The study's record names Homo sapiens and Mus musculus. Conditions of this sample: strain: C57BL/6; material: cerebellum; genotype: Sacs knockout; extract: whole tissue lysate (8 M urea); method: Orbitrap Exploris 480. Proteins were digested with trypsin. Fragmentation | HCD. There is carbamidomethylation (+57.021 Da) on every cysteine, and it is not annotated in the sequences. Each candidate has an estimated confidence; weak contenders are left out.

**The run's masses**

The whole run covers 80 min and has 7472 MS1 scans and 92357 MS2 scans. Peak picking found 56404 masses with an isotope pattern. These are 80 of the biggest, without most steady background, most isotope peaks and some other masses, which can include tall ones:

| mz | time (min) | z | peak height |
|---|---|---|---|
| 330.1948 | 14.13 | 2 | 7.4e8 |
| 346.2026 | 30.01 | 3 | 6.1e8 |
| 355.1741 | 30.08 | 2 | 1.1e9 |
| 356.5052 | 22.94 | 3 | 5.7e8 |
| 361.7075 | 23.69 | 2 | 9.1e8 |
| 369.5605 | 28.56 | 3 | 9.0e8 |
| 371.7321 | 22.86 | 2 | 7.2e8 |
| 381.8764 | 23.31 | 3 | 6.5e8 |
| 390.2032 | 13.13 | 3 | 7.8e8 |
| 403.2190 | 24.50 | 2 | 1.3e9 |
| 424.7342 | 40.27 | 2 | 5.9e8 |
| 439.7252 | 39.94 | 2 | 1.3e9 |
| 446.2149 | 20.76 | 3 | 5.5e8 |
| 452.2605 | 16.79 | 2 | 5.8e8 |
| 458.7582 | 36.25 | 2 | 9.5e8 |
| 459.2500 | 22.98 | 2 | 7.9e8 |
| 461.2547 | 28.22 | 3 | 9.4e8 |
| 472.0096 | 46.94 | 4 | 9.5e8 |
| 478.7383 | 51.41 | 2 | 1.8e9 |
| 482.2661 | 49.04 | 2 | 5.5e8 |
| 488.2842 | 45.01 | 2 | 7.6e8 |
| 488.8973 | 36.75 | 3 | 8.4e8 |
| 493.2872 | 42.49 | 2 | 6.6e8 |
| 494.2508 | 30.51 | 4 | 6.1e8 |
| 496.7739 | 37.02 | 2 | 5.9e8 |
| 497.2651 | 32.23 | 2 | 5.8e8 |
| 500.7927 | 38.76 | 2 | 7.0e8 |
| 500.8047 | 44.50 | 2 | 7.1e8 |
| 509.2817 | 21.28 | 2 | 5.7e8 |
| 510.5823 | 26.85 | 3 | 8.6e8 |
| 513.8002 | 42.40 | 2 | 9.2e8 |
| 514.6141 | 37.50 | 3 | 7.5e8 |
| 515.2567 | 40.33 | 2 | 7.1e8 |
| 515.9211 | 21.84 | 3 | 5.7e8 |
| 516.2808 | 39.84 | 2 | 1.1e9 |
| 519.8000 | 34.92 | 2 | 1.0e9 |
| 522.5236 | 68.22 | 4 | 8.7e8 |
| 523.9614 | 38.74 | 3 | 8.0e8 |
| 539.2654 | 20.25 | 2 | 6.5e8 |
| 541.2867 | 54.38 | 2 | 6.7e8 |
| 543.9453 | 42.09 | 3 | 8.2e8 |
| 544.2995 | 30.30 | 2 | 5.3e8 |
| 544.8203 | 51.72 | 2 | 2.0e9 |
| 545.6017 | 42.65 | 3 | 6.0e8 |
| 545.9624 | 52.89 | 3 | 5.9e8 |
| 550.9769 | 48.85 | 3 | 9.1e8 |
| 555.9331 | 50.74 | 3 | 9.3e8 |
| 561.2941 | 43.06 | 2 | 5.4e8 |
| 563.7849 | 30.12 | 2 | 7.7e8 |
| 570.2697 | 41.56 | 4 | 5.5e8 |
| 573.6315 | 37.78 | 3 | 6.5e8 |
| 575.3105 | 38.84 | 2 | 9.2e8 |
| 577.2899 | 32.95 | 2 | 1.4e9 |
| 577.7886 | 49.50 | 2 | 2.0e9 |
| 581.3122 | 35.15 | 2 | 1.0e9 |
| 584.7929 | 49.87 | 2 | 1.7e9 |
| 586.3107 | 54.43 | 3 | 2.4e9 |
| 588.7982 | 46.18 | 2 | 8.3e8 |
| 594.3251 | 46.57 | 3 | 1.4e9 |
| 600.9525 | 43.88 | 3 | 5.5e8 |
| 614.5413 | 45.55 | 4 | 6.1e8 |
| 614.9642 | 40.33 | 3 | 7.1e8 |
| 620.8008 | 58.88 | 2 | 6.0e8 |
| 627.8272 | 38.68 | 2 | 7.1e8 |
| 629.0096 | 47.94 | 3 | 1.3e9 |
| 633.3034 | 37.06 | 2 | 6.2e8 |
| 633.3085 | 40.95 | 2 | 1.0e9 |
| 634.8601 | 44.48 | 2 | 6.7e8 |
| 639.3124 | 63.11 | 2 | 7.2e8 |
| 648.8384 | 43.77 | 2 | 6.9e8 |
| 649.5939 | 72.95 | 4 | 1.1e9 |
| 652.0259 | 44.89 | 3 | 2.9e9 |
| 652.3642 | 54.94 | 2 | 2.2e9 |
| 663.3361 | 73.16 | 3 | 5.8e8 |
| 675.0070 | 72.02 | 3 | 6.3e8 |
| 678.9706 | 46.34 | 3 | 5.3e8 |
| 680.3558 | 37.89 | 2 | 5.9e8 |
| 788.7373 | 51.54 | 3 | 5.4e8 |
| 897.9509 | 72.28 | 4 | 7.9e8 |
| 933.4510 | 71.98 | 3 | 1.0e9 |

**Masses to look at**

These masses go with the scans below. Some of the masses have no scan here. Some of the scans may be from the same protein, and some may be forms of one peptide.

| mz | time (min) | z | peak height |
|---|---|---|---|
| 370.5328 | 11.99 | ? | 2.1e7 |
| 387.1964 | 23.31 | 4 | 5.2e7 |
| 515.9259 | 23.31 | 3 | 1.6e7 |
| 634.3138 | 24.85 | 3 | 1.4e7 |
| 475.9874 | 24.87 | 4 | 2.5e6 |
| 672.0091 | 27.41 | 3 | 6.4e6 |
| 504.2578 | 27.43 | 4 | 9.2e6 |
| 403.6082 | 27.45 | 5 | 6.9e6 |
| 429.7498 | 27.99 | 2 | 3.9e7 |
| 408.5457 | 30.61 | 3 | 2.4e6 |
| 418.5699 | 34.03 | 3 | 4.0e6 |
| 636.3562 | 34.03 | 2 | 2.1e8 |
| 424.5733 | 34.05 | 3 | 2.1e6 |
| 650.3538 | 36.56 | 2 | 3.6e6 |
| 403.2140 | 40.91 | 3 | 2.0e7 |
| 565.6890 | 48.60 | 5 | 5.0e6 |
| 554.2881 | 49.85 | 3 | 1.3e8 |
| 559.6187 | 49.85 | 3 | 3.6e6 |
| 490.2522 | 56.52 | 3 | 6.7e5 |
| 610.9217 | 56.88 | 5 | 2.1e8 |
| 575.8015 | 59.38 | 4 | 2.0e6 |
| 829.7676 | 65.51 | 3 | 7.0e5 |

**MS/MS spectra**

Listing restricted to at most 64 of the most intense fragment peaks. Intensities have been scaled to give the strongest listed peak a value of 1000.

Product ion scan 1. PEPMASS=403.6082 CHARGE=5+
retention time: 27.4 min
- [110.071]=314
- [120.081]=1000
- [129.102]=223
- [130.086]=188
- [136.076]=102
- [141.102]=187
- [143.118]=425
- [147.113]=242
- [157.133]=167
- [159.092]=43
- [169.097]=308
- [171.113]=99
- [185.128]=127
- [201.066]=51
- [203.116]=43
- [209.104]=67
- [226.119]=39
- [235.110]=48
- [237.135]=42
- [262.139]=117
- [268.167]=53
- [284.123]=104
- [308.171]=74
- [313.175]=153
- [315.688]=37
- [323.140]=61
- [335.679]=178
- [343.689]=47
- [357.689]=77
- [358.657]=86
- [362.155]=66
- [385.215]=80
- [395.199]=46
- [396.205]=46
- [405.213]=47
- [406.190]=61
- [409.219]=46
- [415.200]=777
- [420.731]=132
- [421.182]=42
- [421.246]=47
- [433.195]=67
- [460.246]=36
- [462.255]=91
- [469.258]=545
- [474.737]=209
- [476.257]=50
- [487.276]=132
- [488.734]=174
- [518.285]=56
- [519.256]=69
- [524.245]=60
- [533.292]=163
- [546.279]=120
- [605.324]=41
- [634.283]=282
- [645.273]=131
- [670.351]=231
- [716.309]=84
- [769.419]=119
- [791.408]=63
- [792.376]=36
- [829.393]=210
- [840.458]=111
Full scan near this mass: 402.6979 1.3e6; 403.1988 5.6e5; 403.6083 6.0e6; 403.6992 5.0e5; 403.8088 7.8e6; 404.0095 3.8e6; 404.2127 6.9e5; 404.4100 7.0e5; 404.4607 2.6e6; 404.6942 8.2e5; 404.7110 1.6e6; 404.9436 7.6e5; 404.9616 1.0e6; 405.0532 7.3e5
Best candidate: LASHHPADFTPAVHASLDK
Probability correct: 0.99
Alternative assignments: -
What each peak is:
147.113: y1 +K
262.139: y2 +D
462.255: y4 +SL
533.292: y5 +A
670.351: y6 +H
335.679: y6++
769.419: y7 +V
385.215: y7++
840.458: y8 +A
420.731: y8++
469.258: y9++ +P
313.175: y9+++
185.128: b2 +LA
409.219: b4 +SH
546.279: b5 +H
357.689: b7++ +PA
829.393: b8 +D
415.200: b8++
488.734: b9++ +F
129.102: y1-H2O
130.086: y1-NH3
157.133: a2
518.285: a5
141.102: internal PA-CO
143.118: internal AV-CO
169.097: internal PA
171.113: internal AV
209.104: internal HA
237.135: internal VH
268.167: internal PAV
284.123: internal PAD
308.171: internal AVH
362.155: internal SHH
421.182: internal HPAD
433.195: internal ASHH
476.257: internal PAVHA
110.071: H immonium
120.081: F immonium

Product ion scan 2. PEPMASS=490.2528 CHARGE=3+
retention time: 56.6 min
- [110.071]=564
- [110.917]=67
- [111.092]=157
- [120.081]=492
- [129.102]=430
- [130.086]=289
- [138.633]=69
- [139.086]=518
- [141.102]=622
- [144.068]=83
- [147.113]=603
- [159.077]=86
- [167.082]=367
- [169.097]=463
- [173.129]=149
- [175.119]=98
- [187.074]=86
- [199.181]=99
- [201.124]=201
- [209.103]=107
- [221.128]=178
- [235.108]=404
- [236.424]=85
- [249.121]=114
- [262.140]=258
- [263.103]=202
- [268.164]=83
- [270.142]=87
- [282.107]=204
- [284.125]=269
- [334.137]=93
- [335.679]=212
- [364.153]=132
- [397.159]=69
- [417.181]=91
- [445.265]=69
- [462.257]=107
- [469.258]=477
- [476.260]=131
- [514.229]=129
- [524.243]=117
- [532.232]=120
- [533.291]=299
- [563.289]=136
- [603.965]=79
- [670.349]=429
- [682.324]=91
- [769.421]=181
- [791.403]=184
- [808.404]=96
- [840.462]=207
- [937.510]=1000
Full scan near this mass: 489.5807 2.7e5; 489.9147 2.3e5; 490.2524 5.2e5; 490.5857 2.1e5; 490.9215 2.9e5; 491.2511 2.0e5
Compared with scan 1, this peptide measures about 545.27 Da lighter. Shared peaks include scan 1's y2, y4, y5, y6, y6++, y7, y8 and y9++. Moved by the same mass: that scan's b8 to 284.125 (b3 here).
Best candidate: PADFTPAVHASLDK
Probability correct: 0.99
Alternative assignments: -
What each peak is:
147.113: y1 +K
262.140: y2 +D
462.257: y4 +SL
533.291: y5 +A
670.349: y6 +H
335.679: y6++
769.421: y7 +V
840.462: y8 +A
937.510: y9 +P
469.258: y9++
169.097: b2 +PA
284.125: b3 +D
129.102: y1-H2O
130.086: y1-NH3
514.229: b5-H2O
682.324: b7-H2O
141.102: a2
159.077: internal AS
173.129: internal SL-CO
201.124: internal SL
209.103: internal HA
221.128: internal FT-CO
235.108: internal DF-CO
249.121: internal FT
263.103: internal DF
268.164: internal PAV
270.142: internal TPA
334.137: internal ADF
476.260: internal PAVHA
563.289: internal PAVHAS
110.071: H immonium
120.081: F immonium

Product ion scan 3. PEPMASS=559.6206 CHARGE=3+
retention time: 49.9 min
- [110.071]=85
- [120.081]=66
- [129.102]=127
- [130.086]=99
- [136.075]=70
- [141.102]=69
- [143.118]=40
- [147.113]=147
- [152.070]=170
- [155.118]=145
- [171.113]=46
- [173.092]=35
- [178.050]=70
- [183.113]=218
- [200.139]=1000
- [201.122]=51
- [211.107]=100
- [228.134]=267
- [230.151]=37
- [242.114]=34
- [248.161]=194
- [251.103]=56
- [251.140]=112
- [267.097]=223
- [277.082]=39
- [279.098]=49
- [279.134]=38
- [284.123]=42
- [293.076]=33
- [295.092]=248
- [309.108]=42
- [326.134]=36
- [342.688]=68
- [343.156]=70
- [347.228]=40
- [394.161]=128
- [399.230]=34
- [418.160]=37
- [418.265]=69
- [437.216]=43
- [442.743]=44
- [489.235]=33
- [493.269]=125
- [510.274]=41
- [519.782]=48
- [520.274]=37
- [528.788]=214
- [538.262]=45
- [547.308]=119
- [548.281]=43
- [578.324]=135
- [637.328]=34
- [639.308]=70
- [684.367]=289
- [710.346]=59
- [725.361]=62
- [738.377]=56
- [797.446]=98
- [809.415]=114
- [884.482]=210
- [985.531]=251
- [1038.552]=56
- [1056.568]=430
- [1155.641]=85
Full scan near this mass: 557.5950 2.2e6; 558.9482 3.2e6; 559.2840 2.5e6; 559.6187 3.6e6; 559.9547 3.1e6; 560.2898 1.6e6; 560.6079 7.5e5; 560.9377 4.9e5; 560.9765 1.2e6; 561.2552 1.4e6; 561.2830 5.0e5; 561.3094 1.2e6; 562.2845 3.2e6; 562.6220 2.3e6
Best candidate: unassigned

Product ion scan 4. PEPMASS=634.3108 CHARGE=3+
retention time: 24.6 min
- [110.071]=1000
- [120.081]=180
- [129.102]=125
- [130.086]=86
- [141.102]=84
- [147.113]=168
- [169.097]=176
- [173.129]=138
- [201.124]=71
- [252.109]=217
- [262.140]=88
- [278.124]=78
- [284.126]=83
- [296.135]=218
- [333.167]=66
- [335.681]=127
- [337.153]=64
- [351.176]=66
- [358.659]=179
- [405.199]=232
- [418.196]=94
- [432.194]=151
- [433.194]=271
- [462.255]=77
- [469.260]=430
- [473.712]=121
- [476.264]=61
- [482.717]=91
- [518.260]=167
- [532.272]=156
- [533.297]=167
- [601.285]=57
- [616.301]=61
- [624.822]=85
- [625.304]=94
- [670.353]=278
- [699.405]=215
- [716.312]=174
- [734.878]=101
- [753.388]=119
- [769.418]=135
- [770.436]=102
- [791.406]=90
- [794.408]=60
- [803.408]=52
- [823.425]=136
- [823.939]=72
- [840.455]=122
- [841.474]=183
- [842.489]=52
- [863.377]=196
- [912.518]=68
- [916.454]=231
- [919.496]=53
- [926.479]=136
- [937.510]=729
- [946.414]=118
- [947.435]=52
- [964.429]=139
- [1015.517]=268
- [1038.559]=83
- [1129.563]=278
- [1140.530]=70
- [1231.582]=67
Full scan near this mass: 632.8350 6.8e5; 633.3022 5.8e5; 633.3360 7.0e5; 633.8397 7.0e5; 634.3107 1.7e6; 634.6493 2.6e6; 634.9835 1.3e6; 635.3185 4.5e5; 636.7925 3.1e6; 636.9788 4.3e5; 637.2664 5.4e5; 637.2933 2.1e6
Against scan 1, the neutral mass is about 113.09 Da lighter. The peaks in common include that scan's y2, y4, y5, y6, y6++, y7, y8 and y9++. Moved by the same mass, divided by the ion's charge: that scan's b5 to 433.194 (b4 here), b8 to 716.312 (b7 here), b8++ to 358.659 (b7++ here), b9++ to 432.194 (b8++ here).
Best candidate: ASHHPADFTPAVHASLDK
Probability correct: 0.90
Alternative assignments: -
What each peak is:
147.113: y1 +K
262.140: y2 +D
462.255: y4 +SL
533.297: y5 +A
670.353: y6 +H
335.681: y6++
769.418: y7 +V
840.455: y8 +A
937.510: y9 +P
469.260: y9++
1038.559: y10 +T
734.878: y14++
803.408: y15++ +H
296.135: b3 +ASH
433.194: b4 +H
601.285: b6 +PA
716.312: b7 +D
358.659: b7++
863.377: b8 +F
432.194: b8++
964.429: b9 +T
482.717: b9++
1231.582: b12 +PAV
616.301: b12++
129.102: y1-H2O
130.086: y1-NH3
823.425: y8-NH3
919.496: y9-H2O
794.408: y15-H2O++
278.124: b3-H2O
946.414: b9-H2O
473.712: b9-H2O++
405.199: a4
141.102: internal PA-CO
169.097: internal PA
173.129: internal SL-CO
201.124: internal SL
284.126: internal PAD
476.264: internal PAVHA
110.071: H immonium
120.081: F immonium

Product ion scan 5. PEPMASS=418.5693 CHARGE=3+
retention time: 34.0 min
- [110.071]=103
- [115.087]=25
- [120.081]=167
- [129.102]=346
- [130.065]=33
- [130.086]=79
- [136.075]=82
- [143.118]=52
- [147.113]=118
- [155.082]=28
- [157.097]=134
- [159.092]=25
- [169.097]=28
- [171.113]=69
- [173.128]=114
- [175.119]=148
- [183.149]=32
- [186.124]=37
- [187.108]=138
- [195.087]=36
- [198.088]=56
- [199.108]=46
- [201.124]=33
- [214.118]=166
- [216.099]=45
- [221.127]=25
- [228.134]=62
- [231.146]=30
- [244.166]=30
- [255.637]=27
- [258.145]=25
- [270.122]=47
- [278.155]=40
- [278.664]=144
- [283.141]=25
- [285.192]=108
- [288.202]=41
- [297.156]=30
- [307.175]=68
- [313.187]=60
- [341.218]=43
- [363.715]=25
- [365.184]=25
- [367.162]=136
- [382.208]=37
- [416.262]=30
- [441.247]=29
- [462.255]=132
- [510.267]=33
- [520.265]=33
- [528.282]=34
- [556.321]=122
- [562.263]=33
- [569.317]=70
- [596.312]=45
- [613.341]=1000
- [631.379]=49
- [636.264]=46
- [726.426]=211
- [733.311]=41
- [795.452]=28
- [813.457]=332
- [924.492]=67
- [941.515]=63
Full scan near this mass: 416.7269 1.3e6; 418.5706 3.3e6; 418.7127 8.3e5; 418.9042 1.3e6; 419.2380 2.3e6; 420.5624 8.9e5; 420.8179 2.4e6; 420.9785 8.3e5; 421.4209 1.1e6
Best candidate: VGGVQSLGGT[Dehydrated]GALR
Probability correct: 0.85
Alternative assignments: -
What each peak is:
175.119: y1 +R
288.202: y2 +L
416.262: y4 +GA
556.321: y6 +GT[Dehydrated]
278.664: y6++
613.341: y7 +G
307.175: y7++
726.426: y8 +L
363.715: y8++
813.457: y9 +S
941.515: y10 +Q
157.097: b2 +VG
214.118: b3 +G
313.187: b4 +V
441.247: b5 +Q
528.282: b6 +S
596.312: y7-NH3
795.452: y9-H2O
924.492: y10-NH3
462.255: y10-H2O++
510.267: b6-H2O
129.102: a2
186.124: a3
285.192: a4
143.118: internal LG-CO
171.113: internal LG
173.128: internal SL-CO
198.088: internal GGT[Dehydrated]
201.124: internal SL
216.099: internal QS
228.134: internal VQ
258.145: internal SLG

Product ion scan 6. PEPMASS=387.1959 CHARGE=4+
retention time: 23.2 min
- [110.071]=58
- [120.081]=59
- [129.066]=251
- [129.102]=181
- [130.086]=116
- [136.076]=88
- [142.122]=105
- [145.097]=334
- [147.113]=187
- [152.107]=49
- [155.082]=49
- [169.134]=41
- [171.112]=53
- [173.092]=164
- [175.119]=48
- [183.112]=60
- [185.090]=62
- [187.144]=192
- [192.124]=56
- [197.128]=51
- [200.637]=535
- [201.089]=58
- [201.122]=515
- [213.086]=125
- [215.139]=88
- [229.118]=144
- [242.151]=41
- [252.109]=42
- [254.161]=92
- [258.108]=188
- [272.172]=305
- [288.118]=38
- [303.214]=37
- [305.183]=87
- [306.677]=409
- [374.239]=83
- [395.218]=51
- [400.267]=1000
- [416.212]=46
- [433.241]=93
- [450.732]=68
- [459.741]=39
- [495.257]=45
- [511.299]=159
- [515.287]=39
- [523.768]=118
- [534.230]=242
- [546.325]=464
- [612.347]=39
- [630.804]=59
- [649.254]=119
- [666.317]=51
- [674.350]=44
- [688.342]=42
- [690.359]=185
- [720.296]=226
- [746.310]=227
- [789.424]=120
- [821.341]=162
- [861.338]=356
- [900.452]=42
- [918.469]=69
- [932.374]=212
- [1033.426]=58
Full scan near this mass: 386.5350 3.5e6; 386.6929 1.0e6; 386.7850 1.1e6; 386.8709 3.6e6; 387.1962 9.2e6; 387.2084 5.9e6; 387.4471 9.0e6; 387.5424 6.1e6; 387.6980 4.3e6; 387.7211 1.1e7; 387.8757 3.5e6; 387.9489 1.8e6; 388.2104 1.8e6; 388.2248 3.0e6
Best candidate: LTADFRDDPDPRK
Probability correct: 0.99
Alternative assignments: -
What each peak is:
147.113: y1 +K
303.214: y2 +R
400.267: y3 +P
200.637: y3++
612.347: y5 +PD
306.677: y5++
630.804: y10++
666.317: y11++ +A
215.139: b2 +LT
129.102: y1-H2O
130.086: y1-NH3
192.124: y3-NH3++
197.128: b2-H2O
187.144: a2
288.118: internal TAD
534.230: internal DFRD
120.081: F immonium

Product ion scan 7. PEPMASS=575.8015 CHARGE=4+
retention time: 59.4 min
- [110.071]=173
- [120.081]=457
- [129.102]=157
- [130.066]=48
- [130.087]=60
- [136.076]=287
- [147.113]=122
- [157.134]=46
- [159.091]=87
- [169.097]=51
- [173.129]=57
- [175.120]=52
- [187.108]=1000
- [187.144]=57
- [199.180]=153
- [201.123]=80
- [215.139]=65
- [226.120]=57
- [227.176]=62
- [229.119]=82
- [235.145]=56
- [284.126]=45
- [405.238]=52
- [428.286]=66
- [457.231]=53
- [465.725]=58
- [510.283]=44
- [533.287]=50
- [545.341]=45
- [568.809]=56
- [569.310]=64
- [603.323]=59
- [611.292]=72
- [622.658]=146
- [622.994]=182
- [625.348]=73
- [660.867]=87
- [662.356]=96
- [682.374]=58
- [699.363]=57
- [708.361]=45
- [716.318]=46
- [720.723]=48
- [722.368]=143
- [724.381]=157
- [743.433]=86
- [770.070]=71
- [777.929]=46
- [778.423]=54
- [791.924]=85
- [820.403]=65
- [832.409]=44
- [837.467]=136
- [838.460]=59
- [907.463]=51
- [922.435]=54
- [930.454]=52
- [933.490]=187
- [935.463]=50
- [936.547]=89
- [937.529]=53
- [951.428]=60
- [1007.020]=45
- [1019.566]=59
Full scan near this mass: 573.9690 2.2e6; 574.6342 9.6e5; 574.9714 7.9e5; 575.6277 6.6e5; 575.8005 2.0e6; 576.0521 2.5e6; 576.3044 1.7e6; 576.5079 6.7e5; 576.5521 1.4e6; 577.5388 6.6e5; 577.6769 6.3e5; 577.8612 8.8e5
Best candidate: LLSHCLLVTLASHHPADFTPA
Probability correct: 0.90
Alternative assignments: -
What each peak is:
187.108: y2 +PA
227.176: b2 +LL
611.292: b5 +SHC
724.381: b6 +L
837.467: b7 +L
936.547: b8 +V
791.924: b14++
933.490: b17++ +PAD
622.658: b17+++
1007.020: b18++ +F
169.097: y2-H2O
1019.566: b9-H2O
510.283: b9-H2O++
199.180: a2
173.129: internal LS-CO
187.144: internal TL-CO
201.123: internal LS
215.139: internal TL
284.126: internal PAD
110.071: H immonium
120.081: F immonium
622.994: b17+++ isotope

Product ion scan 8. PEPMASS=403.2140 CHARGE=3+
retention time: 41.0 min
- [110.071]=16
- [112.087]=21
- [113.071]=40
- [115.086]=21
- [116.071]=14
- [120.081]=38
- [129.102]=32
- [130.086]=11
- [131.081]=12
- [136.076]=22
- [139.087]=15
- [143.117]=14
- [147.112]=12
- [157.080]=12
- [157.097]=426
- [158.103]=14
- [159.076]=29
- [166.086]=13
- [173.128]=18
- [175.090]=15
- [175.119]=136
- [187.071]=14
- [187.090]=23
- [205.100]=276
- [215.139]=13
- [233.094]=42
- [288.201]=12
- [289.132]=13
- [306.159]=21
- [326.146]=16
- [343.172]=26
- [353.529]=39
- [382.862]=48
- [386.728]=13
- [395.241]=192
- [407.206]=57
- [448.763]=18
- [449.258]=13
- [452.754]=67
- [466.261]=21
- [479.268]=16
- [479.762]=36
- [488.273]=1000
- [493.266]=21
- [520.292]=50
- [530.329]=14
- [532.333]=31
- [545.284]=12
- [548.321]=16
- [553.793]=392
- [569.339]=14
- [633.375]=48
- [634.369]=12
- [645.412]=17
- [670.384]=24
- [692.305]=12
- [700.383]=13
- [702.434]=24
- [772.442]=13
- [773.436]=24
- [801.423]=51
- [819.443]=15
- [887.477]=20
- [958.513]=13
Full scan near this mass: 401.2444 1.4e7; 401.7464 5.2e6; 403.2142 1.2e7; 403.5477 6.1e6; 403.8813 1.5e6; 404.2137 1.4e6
Best candidate: TMADRILTMR
Probability correct: 0.99
Alternative assignments: -
What each peak is:
175.119: y1 +R
306.159: y2 +M
407.206: y3 +T
520.292: y4 +L
633.375: y5 +I
395.241: y6++ +R
452.754: y7++ +D
488.273: y8++ +A
553.793: y9++ +M
233.094: b2 +TM
801.423: b7
289.132: y2-NH3
772.442: y6-NH3
386.728: y6-NH3++
887.477: y7-NH3
958.513: y8-NH3
479.268: y8-H2O++
479.762: y8-NH3++
545.284: y9-NH3++
205.100: a2
773.436: a7
159.076: internal AD-CO
187.071: internal AD
215.139: internal LT
343.172: internal ADR
112.087: R-NH3 immonium

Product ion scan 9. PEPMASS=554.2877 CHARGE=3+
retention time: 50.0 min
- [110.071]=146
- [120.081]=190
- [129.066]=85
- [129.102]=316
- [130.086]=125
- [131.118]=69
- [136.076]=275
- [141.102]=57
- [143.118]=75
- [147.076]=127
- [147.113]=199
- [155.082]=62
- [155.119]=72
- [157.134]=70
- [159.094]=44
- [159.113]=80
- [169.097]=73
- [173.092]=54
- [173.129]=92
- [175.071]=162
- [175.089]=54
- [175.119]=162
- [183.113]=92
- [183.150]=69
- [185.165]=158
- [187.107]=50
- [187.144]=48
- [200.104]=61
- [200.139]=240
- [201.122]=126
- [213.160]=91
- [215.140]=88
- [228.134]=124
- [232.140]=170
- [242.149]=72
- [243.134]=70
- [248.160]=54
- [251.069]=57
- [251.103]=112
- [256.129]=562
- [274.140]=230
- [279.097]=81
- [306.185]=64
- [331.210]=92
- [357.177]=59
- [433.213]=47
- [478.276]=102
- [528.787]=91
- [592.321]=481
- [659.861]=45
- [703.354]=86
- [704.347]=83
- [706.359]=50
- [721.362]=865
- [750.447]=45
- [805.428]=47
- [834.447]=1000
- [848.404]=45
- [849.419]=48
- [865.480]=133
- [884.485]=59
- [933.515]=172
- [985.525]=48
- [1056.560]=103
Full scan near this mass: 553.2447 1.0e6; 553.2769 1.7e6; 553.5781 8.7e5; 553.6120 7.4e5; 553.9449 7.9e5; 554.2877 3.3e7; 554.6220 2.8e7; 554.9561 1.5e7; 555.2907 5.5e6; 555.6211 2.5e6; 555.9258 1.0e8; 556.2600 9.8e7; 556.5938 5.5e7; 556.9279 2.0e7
Best candidate: NLDYVATSIHEAVTK
Probability correct: 0.99
Alternative assignments: -
What each peak is:
147.113: y1 +K
248.160: y2 +T
884.485: y8
985.525: y9 +T
1056.560: y10 +A
528.787: y10++
659.861: y12++ +YV
228.134: b2 +NL
129.102: y1-H2O
130.086: y1-NH3
201.122: y4-NH3++
200.139: a2
110.071: H immonium
136.076: Y immonium

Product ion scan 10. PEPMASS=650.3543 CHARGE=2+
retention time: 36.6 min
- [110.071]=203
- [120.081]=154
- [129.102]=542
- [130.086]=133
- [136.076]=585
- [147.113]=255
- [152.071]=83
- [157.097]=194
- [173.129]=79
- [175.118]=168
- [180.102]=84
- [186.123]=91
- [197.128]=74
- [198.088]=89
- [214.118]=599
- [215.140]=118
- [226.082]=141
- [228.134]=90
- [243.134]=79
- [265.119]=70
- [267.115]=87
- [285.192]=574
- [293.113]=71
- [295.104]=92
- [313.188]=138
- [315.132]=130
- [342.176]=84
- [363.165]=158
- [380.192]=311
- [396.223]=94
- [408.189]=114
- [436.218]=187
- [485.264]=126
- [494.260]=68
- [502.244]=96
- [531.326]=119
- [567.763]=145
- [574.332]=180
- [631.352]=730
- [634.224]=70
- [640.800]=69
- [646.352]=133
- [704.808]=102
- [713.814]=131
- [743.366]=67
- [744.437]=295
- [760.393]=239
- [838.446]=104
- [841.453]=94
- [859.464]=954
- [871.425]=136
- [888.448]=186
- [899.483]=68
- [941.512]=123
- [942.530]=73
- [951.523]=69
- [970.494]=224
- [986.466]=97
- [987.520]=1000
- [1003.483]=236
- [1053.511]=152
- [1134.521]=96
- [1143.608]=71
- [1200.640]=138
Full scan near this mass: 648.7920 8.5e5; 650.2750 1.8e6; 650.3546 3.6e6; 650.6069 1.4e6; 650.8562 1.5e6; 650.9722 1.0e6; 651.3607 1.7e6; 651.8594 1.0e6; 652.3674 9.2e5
Compared with scan 5, the neutral mass is about 46.01 Da heavier. The peaks in common include that scan's b2, b3, b4 and y1. Shifted by that mass: scan 5's y9 to 859.464, y10 to 987.520.
Best candidate: VGGVQS[Formyl]LGGTGALR
Probability correct: 0.90
Alternative assignments: -
What each peak is:
175.118: y1 +R
574.332: y6
631.352: y7 +G
744.437: y8 +L
859.464: y9 +S[Formyl]
987.520: y10 +Q
494.260: y10++
1143.608: y12 +GV
1200.640: y13 +G
157.097: b2 +VG
214.118: b3 +G
313.188: b4 +V
841.453: y9-H2O
970.494: y10-NH3
485.264: y10-H2O++
129.102: a2
186.123: a3
285.192: a4
228.134: internal VQ
342.176: internal GGVQ

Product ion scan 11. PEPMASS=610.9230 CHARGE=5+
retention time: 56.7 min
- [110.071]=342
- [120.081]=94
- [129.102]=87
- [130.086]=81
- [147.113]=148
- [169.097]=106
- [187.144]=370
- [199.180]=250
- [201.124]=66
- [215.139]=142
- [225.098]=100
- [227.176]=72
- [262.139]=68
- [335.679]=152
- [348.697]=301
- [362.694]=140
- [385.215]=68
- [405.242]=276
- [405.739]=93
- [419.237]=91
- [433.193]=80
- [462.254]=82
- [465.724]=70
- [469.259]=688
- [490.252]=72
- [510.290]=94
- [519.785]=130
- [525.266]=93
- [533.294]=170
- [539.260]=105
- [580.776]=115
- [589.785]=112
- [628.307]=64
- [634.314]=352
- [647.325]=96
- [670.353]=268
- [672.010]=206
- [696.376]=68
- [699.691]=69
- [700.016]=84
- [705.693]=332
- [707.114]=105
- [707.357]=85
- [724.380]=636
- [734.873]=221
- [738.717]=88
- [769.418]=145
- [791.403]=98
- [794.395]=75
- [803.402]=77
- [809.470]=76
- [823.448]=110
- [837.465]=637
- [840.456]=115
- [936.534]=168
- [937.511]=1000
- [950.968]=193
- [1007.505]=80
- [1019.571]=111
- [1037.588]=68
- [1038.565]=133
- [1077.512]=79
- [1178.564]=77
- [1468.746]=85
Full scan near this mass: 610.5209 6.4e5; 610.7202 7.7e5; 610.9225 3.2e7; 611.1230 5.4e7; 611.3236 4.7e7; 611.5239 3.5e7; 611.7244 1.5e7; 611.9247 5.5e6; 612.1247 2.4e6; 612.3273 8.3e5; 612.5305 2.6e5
Compared with scan 7, the neutral mass is about 750.40 Da heavier. The peaks in common include scan 7's b2, b6, b7 and b8. Moved by the same mass: scan 7's y2 to 937.511 (y9 here).
Best candidate: LLSHCLLVTLASHHPADFTPAVHASLDK
Probability correct: 0.99
Alternative assignments: -
What each peak is:
147.113: y1 +K
262.139: y2 +D
462.254: y4 +SL
533.294: y5 +A
670.353: y6 +H
335.679: y6++
769.418: y7 +V
385.215: y7++
840.456: y8 +A
937.511: y9 +P
469.259: y9++
1038.565: y10 +T
519.785: y10++
1468.746: y14
734.873: y14++
490.252: y14+++
803.402: y15++ +H
950.968: y18++ +ASH
634.314: y18+++
1007.505: y19++ +L
672.010: y19+++
705.693: y20+++ +T
738.717: y21+++ +V
227.176: b2 +LL
724.380: b6
362.694: b6++
837.465: b7 +L
419.237: b7++
936.534: b8 +V
1037.588: b9 +T
129.102: y1-H2O
130.086: y1-NH3
794.395: y15-H2O++
1019.571: b9-H2O
510.290: b9-H2O++
199.180: a2
809.470: a7
169.097: internal PA
187.144: internal TL-CO
201.124: internal LS
215.139: internal TL
225.098: internal SH
433.193: internal ASHH
110.071: H immonium
120.081: F immonium

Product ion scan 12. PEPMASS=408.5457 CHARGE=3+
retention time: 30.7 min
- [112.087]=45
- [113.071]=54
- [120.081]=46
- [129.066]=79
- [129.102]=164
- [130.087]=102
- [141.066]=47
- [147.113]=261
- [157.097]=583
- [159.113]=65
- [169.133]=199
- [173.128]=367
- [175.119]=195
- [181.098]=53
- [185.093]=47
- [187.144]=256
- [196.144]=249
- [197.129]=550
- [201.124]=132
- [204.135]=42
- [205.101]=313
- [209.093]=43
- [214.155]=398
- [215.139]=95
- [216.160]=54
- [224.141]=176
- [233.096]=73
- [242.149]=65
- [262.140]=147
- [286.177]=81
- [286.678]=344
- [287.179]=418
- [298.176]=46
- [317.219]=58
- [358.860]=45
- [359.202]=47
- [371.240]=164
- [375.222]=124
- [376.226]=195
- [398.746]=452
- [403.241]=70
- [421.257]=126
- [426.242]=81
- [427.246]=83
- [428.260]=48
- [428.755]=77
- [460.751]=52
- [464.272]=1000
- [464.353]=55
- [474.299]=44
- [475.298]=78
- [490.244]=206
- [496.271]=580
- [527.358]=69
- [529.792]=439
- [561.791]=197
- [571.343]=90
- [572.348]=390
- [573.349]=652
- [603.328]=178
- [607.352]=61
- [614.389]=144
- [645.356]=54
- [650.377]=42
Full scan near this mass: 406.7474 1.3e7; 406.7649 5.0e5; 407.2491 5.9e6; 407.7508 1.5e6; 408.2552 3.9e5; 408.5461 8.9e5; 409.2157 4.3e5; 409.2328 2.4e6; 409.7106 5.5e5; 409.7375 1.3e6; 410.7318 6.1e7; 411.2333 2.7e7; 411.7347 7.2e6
Compared with scan 8, this peptide measures about 16.00 Da heavier. Shared peaks include scan 8's b2 and y1. Shifted by that mass, divided by the ion's charge: scan 8's y6++ to 403.241, y7++ to 460.751, y8++ to 496.271, y9++ to 561.791.
Best candidate: TMADRILTM[Oxidation]R
Probability correct: 0.90
Alternative assignments: -
What each peak is:
175.119: y1 +R
403.241: y6++
460.751: y7++ +D
496.271: y8++ +A
561.791: y9++ +M
233.096: b2 +TM
359.202: y3-CH4SO
371.240: y6-CH4SO++
428.755: y7-CH4SO++
464.272: y8-CH4SO++
529.792: y9-CH4SO++
205.101: a2
112.087: R-NH3 immonium

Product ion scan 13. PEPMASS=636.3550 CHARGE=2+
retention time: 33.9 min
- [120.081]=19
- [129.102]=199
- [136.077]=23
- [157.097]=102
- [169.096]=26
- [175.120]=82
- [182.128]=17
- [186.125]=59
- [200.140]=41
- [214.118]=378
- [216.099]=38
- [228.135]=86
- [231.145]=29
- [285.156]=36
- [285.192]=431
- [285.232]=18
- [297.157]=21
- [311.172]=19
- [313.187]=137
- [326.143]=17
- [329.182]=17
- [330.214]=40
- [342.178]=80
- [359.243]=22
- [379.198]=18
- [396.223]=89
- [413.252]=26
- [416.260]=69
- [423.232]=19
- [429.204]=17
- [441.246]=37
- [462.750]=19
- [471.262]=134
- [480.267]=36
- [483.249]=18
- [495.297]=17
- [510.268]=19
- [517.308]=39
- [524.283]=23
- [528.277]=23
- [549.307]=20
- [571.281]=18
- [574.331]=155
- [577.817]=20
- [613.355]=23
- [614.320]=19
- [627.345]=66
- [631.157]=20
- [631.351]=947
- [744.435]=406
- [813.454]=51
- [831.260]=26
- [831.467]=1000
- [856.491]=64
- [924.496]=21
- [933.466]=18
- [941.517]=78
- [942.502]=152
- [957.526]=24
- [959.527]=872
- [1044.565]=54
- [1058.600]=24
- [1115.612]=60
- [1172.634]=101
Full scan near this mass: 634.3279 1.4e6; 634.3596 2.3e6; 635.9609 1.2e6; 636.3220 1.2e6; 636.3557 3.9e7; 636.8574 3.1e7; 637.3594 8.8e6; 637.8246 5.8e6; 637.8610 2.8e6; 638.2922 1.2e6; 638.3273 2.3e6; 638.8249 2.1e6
Relative to scan 5, the neutral mass is about 18.01 Da heavier. The peaks in common include scan 5's b2, b3, b4, b5, b6, y1 and y4. Shifted by that mass: that scan's y6 to 574.331, y7 to 631.351, y8 to 744.435, y9 to 831.467, y10 to 959.527.
Best candidate: VGGVQSLGGTGALR
Probability correct: 0.99
Alternative assignments: -
What each peak is:
175.120: y1 +R
359.243: y3 +AL
416.260: y4 +G
517.308: y5 +T
574.331: y6 +G
631.351: y7 +G
744.435: y8 +L
831.467: y9 +S
959.527: y10 +Q
480.267: y10++
1058.600: y11 +V
1115.612: y12 +G
1172.634: y13 +G
157.097: b2 +VG
214.118: b3 +G
313.187: b4 +V
441.246: b5 +Q
528.277: b6 +S
614.320: y7-NH3
813.454: y9-H2O
941.517: y10-H2O
942.502: y10-NH3
471.262: y10-H2O++
549.307: y12-H2O++
577.817: y13-H2O++
423.232: b5-H2O
510.268: b6-H2O
129.102: a2
186.125: a3
285.192: a4
413.252: a5
627.345: precursor-H2O++
200.140: internal VQ-CO
216.099: internal QS
228.135: internal VQ
285.156: internal GVQ
311.172: internal QSL-H2O
329.182: internal QSL
342.178: internal GGVQ

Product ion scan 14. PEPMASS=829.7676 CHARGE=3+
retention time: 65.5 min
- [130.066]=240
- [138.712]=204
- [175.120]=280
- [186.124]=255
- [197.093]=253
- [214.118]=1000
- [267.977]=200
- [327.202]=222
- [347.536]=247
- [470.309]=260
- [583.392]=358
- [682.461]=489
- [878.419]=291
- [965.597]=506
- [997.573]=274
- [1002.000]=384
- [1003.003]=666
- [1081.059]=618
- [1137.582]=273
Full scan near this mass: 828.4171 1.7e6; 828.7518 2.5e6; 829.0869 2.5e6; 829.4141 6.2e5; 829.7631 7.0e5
Best candidate: no reliable match

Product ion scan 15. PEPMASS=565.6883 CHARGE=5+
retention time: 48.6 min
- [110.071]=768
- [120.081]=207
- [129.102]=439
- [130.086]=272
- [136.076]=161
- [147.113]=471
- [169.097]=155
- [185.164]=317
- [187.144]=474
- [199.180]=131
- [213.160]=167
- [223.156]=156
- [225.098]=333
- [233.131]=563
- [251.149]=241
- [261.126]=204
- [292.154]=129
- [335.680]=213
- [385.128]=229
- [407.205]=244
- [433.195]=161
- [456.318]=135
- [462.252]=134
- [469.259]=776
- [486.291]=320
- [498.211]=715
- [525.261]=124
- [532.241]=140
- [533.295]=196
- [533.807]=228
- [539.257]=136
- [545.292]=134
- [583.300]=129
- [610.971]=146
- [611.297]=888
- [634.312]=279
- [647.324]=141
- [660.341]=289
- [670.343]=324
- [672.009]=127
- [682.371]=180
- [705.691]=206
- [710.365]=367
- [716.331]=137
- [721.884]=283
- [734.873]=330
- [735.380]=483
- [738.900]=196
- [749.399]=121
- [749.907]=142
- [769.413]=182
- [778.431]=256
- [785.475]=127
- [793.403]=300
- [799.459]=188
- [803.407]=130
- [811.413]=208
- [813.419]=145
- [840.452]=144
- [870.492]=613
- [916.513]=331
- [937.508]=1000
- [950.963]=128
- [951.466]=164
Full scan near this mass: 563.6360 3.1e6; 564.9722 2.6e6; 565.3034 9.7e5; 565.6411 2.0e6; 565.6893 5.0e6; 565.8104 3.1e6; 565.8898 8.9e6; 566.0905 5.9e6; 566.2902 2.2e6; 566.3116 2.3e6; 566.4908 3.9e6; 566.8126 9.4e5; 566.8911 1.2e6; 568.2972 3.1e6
Relative to scan 11, the neutral mass is about 226.17 Da lighter. Recurring here: scan 11's y9, y9++, y14++, y15++, y18++, y18+++, y19+++ and y20+++. Shifted by that mass: that scan's b6 to 498.211 (b4 here), b7 to 611.297 (b5 here), b8 to 710.365 (b6 here), b9 to 811.413 (b7 here).
Best candidate: SHCLLVTLASHHPADFTPAVHASLDK
Probability correct: 0.99
Alternative assignments: -
What each peak is:
147.113: y1 +K
462.252: y4 +SLD
533.295: y5 +A
670.343: y6 +H
335.680: y6++
769.413: y7 +V
840.452: y8 +A
937.508: y9 +P
469.259: y9++
734.873: y14++
803.407: y15++ +H
950.963: y18++ +ASH
634.312: y18+++
672.009: y19+++ +L
705.691: y20+++ +T
225.098: b2 +SH
385.128: b3 +C
498.211: b4 +L
611.297: b5 +L
710.365: b6 +V
811.413: b7 +T
129.102: y1-H2O
130.086: y1-NH3
793.403: b7-H2O
583.300: a5
682.371: a6
169.097: internal PA
185.164: internal LV-CO
213.160: internal LV
433.195: internal ASHH
532.241: internal PADFT
110.071: H immonium
120.081: F immonium
735.380: y14++ isotope
951.466: y18++ isotope

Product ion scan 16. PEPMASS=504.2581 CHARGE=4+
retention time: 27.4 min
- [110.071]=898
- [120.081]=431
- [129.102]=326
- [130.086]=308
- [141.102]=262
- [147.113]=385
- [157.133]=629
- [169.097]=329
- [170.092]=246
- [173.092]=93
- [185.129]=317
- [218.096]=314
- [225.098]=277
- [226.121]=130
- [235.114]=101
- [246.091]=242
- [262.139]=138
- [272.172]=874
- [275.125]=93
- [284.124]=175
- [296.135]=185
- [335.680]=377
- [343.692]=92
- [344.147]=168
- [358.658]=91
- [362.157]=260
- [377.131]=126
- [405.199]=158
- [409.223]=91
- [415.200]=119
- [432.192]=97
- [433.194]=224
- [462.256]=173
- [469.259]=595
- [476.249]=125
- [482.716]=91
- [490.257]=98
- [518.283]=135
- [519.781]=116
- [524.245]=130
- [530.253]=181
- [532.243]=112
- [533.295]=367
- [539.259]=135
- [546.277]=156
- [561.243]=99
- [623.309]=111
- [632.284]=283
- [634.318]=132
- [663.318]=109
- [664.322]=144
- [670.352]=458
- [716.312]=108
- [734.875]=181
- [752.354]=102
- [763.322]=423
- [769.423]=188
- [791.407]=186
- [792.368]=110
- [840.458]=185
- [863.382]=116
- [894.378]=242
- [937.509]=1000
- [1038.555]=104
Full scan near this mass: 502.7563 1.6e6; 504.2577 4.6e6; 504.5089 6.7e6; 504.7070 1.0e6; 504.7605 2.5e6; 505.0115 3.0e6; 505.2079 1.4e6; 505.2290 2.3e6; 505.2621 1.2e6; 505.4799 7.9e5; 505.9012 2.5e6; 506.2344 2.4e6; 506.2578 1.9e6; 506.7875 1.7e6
Same neutral mass as scan 1, in a different charge state and at about the same time. Shared peaks include scan 1's y2, y4, y5, y6, y6++, y7, y8 and y9++.
Best candidate: LASHHPADFTPAVHASLDK
Probability correct: 0.99
Alternative assignments: -
What each peak is:
147.113: y1 +K
262.139: y2 +D
462.256: y4 +SL
533.295: y5 +A
670.352: y6 +H
335.680: y6++
769.423: y7 +V
840.458: y8 +A
937.509: y9 +P
469.259: y9++
1038.555: y10 +T
519.781: y10++
734.875: y14++
490.257: y14+++
634.318: y18+++
185.129: b2 +LA
409.223: b4 +SH
546.277: b5 +H
415.200: b8++ +PAD
539.259: b10++ +FT
623.309: b12++ +PA
129.102: y1-H2O
130.086: y1-NH3
530.253: b10-H2O++
157.133: a2
518.283: a5
141.102: internal PA-CO
169.097: internal PA
225.098: internal SH
275.125: internal HH
284.124: internal PAD
296.135: internal ASH
344.147: internal SHH-H2O
362.157: internal SHH
433.194: internal ASHH
532.243: internal PADFT
110.071: H immonium
120.081: F immonium

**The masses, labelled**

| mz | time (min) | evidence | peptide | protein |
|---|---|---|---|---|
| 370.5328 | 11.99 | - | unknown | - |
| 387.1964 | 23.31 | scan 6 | LTADFRDDPDPRK | Got1 |
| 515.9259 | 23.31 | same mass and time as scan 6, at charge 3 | LTADFRDDPDPRK | Got1 |
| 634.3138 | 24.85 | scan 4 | ASHHPADFTPAVHASLDK | Hba (or a close relative) |
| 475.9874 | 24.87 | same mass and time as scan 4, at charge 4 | ASHHPADFTPAVHASLDK | Hba (or a close relative) |
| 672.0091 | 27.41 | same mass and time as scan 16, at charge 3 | LASHHPADFTPAVHASLDK | Hba (or a close relative) |
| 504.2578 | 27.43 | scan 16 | LASHHPADFTPAVHASLDK | Hba (or a close relative) |
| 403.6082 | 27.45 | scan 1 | LASHHPADFTPAVHASLDK | Hba (or a close relative) |
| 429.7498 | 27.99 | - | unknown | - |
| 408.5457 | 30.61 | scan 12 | TMADRILTM[Oxidation]R | Got1 |
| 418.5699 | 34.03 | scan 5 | VGGVQSLGGT[Dehydrated]GALR | Got1 |
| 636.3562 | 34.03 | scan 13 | VGGVQSLGGTGALR | Got1 |
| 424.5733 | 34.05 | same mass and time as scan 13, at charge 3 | VGGVQSLGGTGALR | Got1 |
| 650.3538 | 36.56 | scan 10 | VGGVQS[Formyl]LGGTGALR | Got1 |
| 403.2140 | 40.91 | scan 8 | TMADRILTMR | Got1 |
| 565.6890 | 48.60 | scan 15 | SHCLLVTLASHHPADFTPAVHASLDK | Hba (or a close relative) |
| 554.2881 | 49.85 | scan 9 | NLDYVATSIHEAVTK | Got1 |
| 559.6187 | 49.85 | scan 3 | unknown | - |
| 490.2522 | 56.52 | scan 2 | PADFTPAVHASLDK | Hba (or a close relative) |
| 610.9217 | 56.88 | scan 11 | LLSHCLLVTLASHHPADFTPAVHASLDK | Hba (or a close relative) |
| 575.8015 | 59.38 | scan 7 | LLSHCLLVTLASHHPADFTPA | Hba (or a close relative) |
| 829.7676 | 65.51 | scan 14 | unknown | - |

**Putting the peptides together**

- Scans 1, 2, 4, 7, 11, 15 and 16: 6 peptides of Hemoglobin subunit alpha (Hba, P01942). These scans cover residues 101-128 of its 142 residues.
- Scans 5, 6, 8, 9, 10, 12 and 13: 4 peptides of Aspartate aminotransferase, cytoplasmic (Got1, P05201). These scans cover residues 21-33, 101-114, 326-335 and 397-411 of its 413 residues.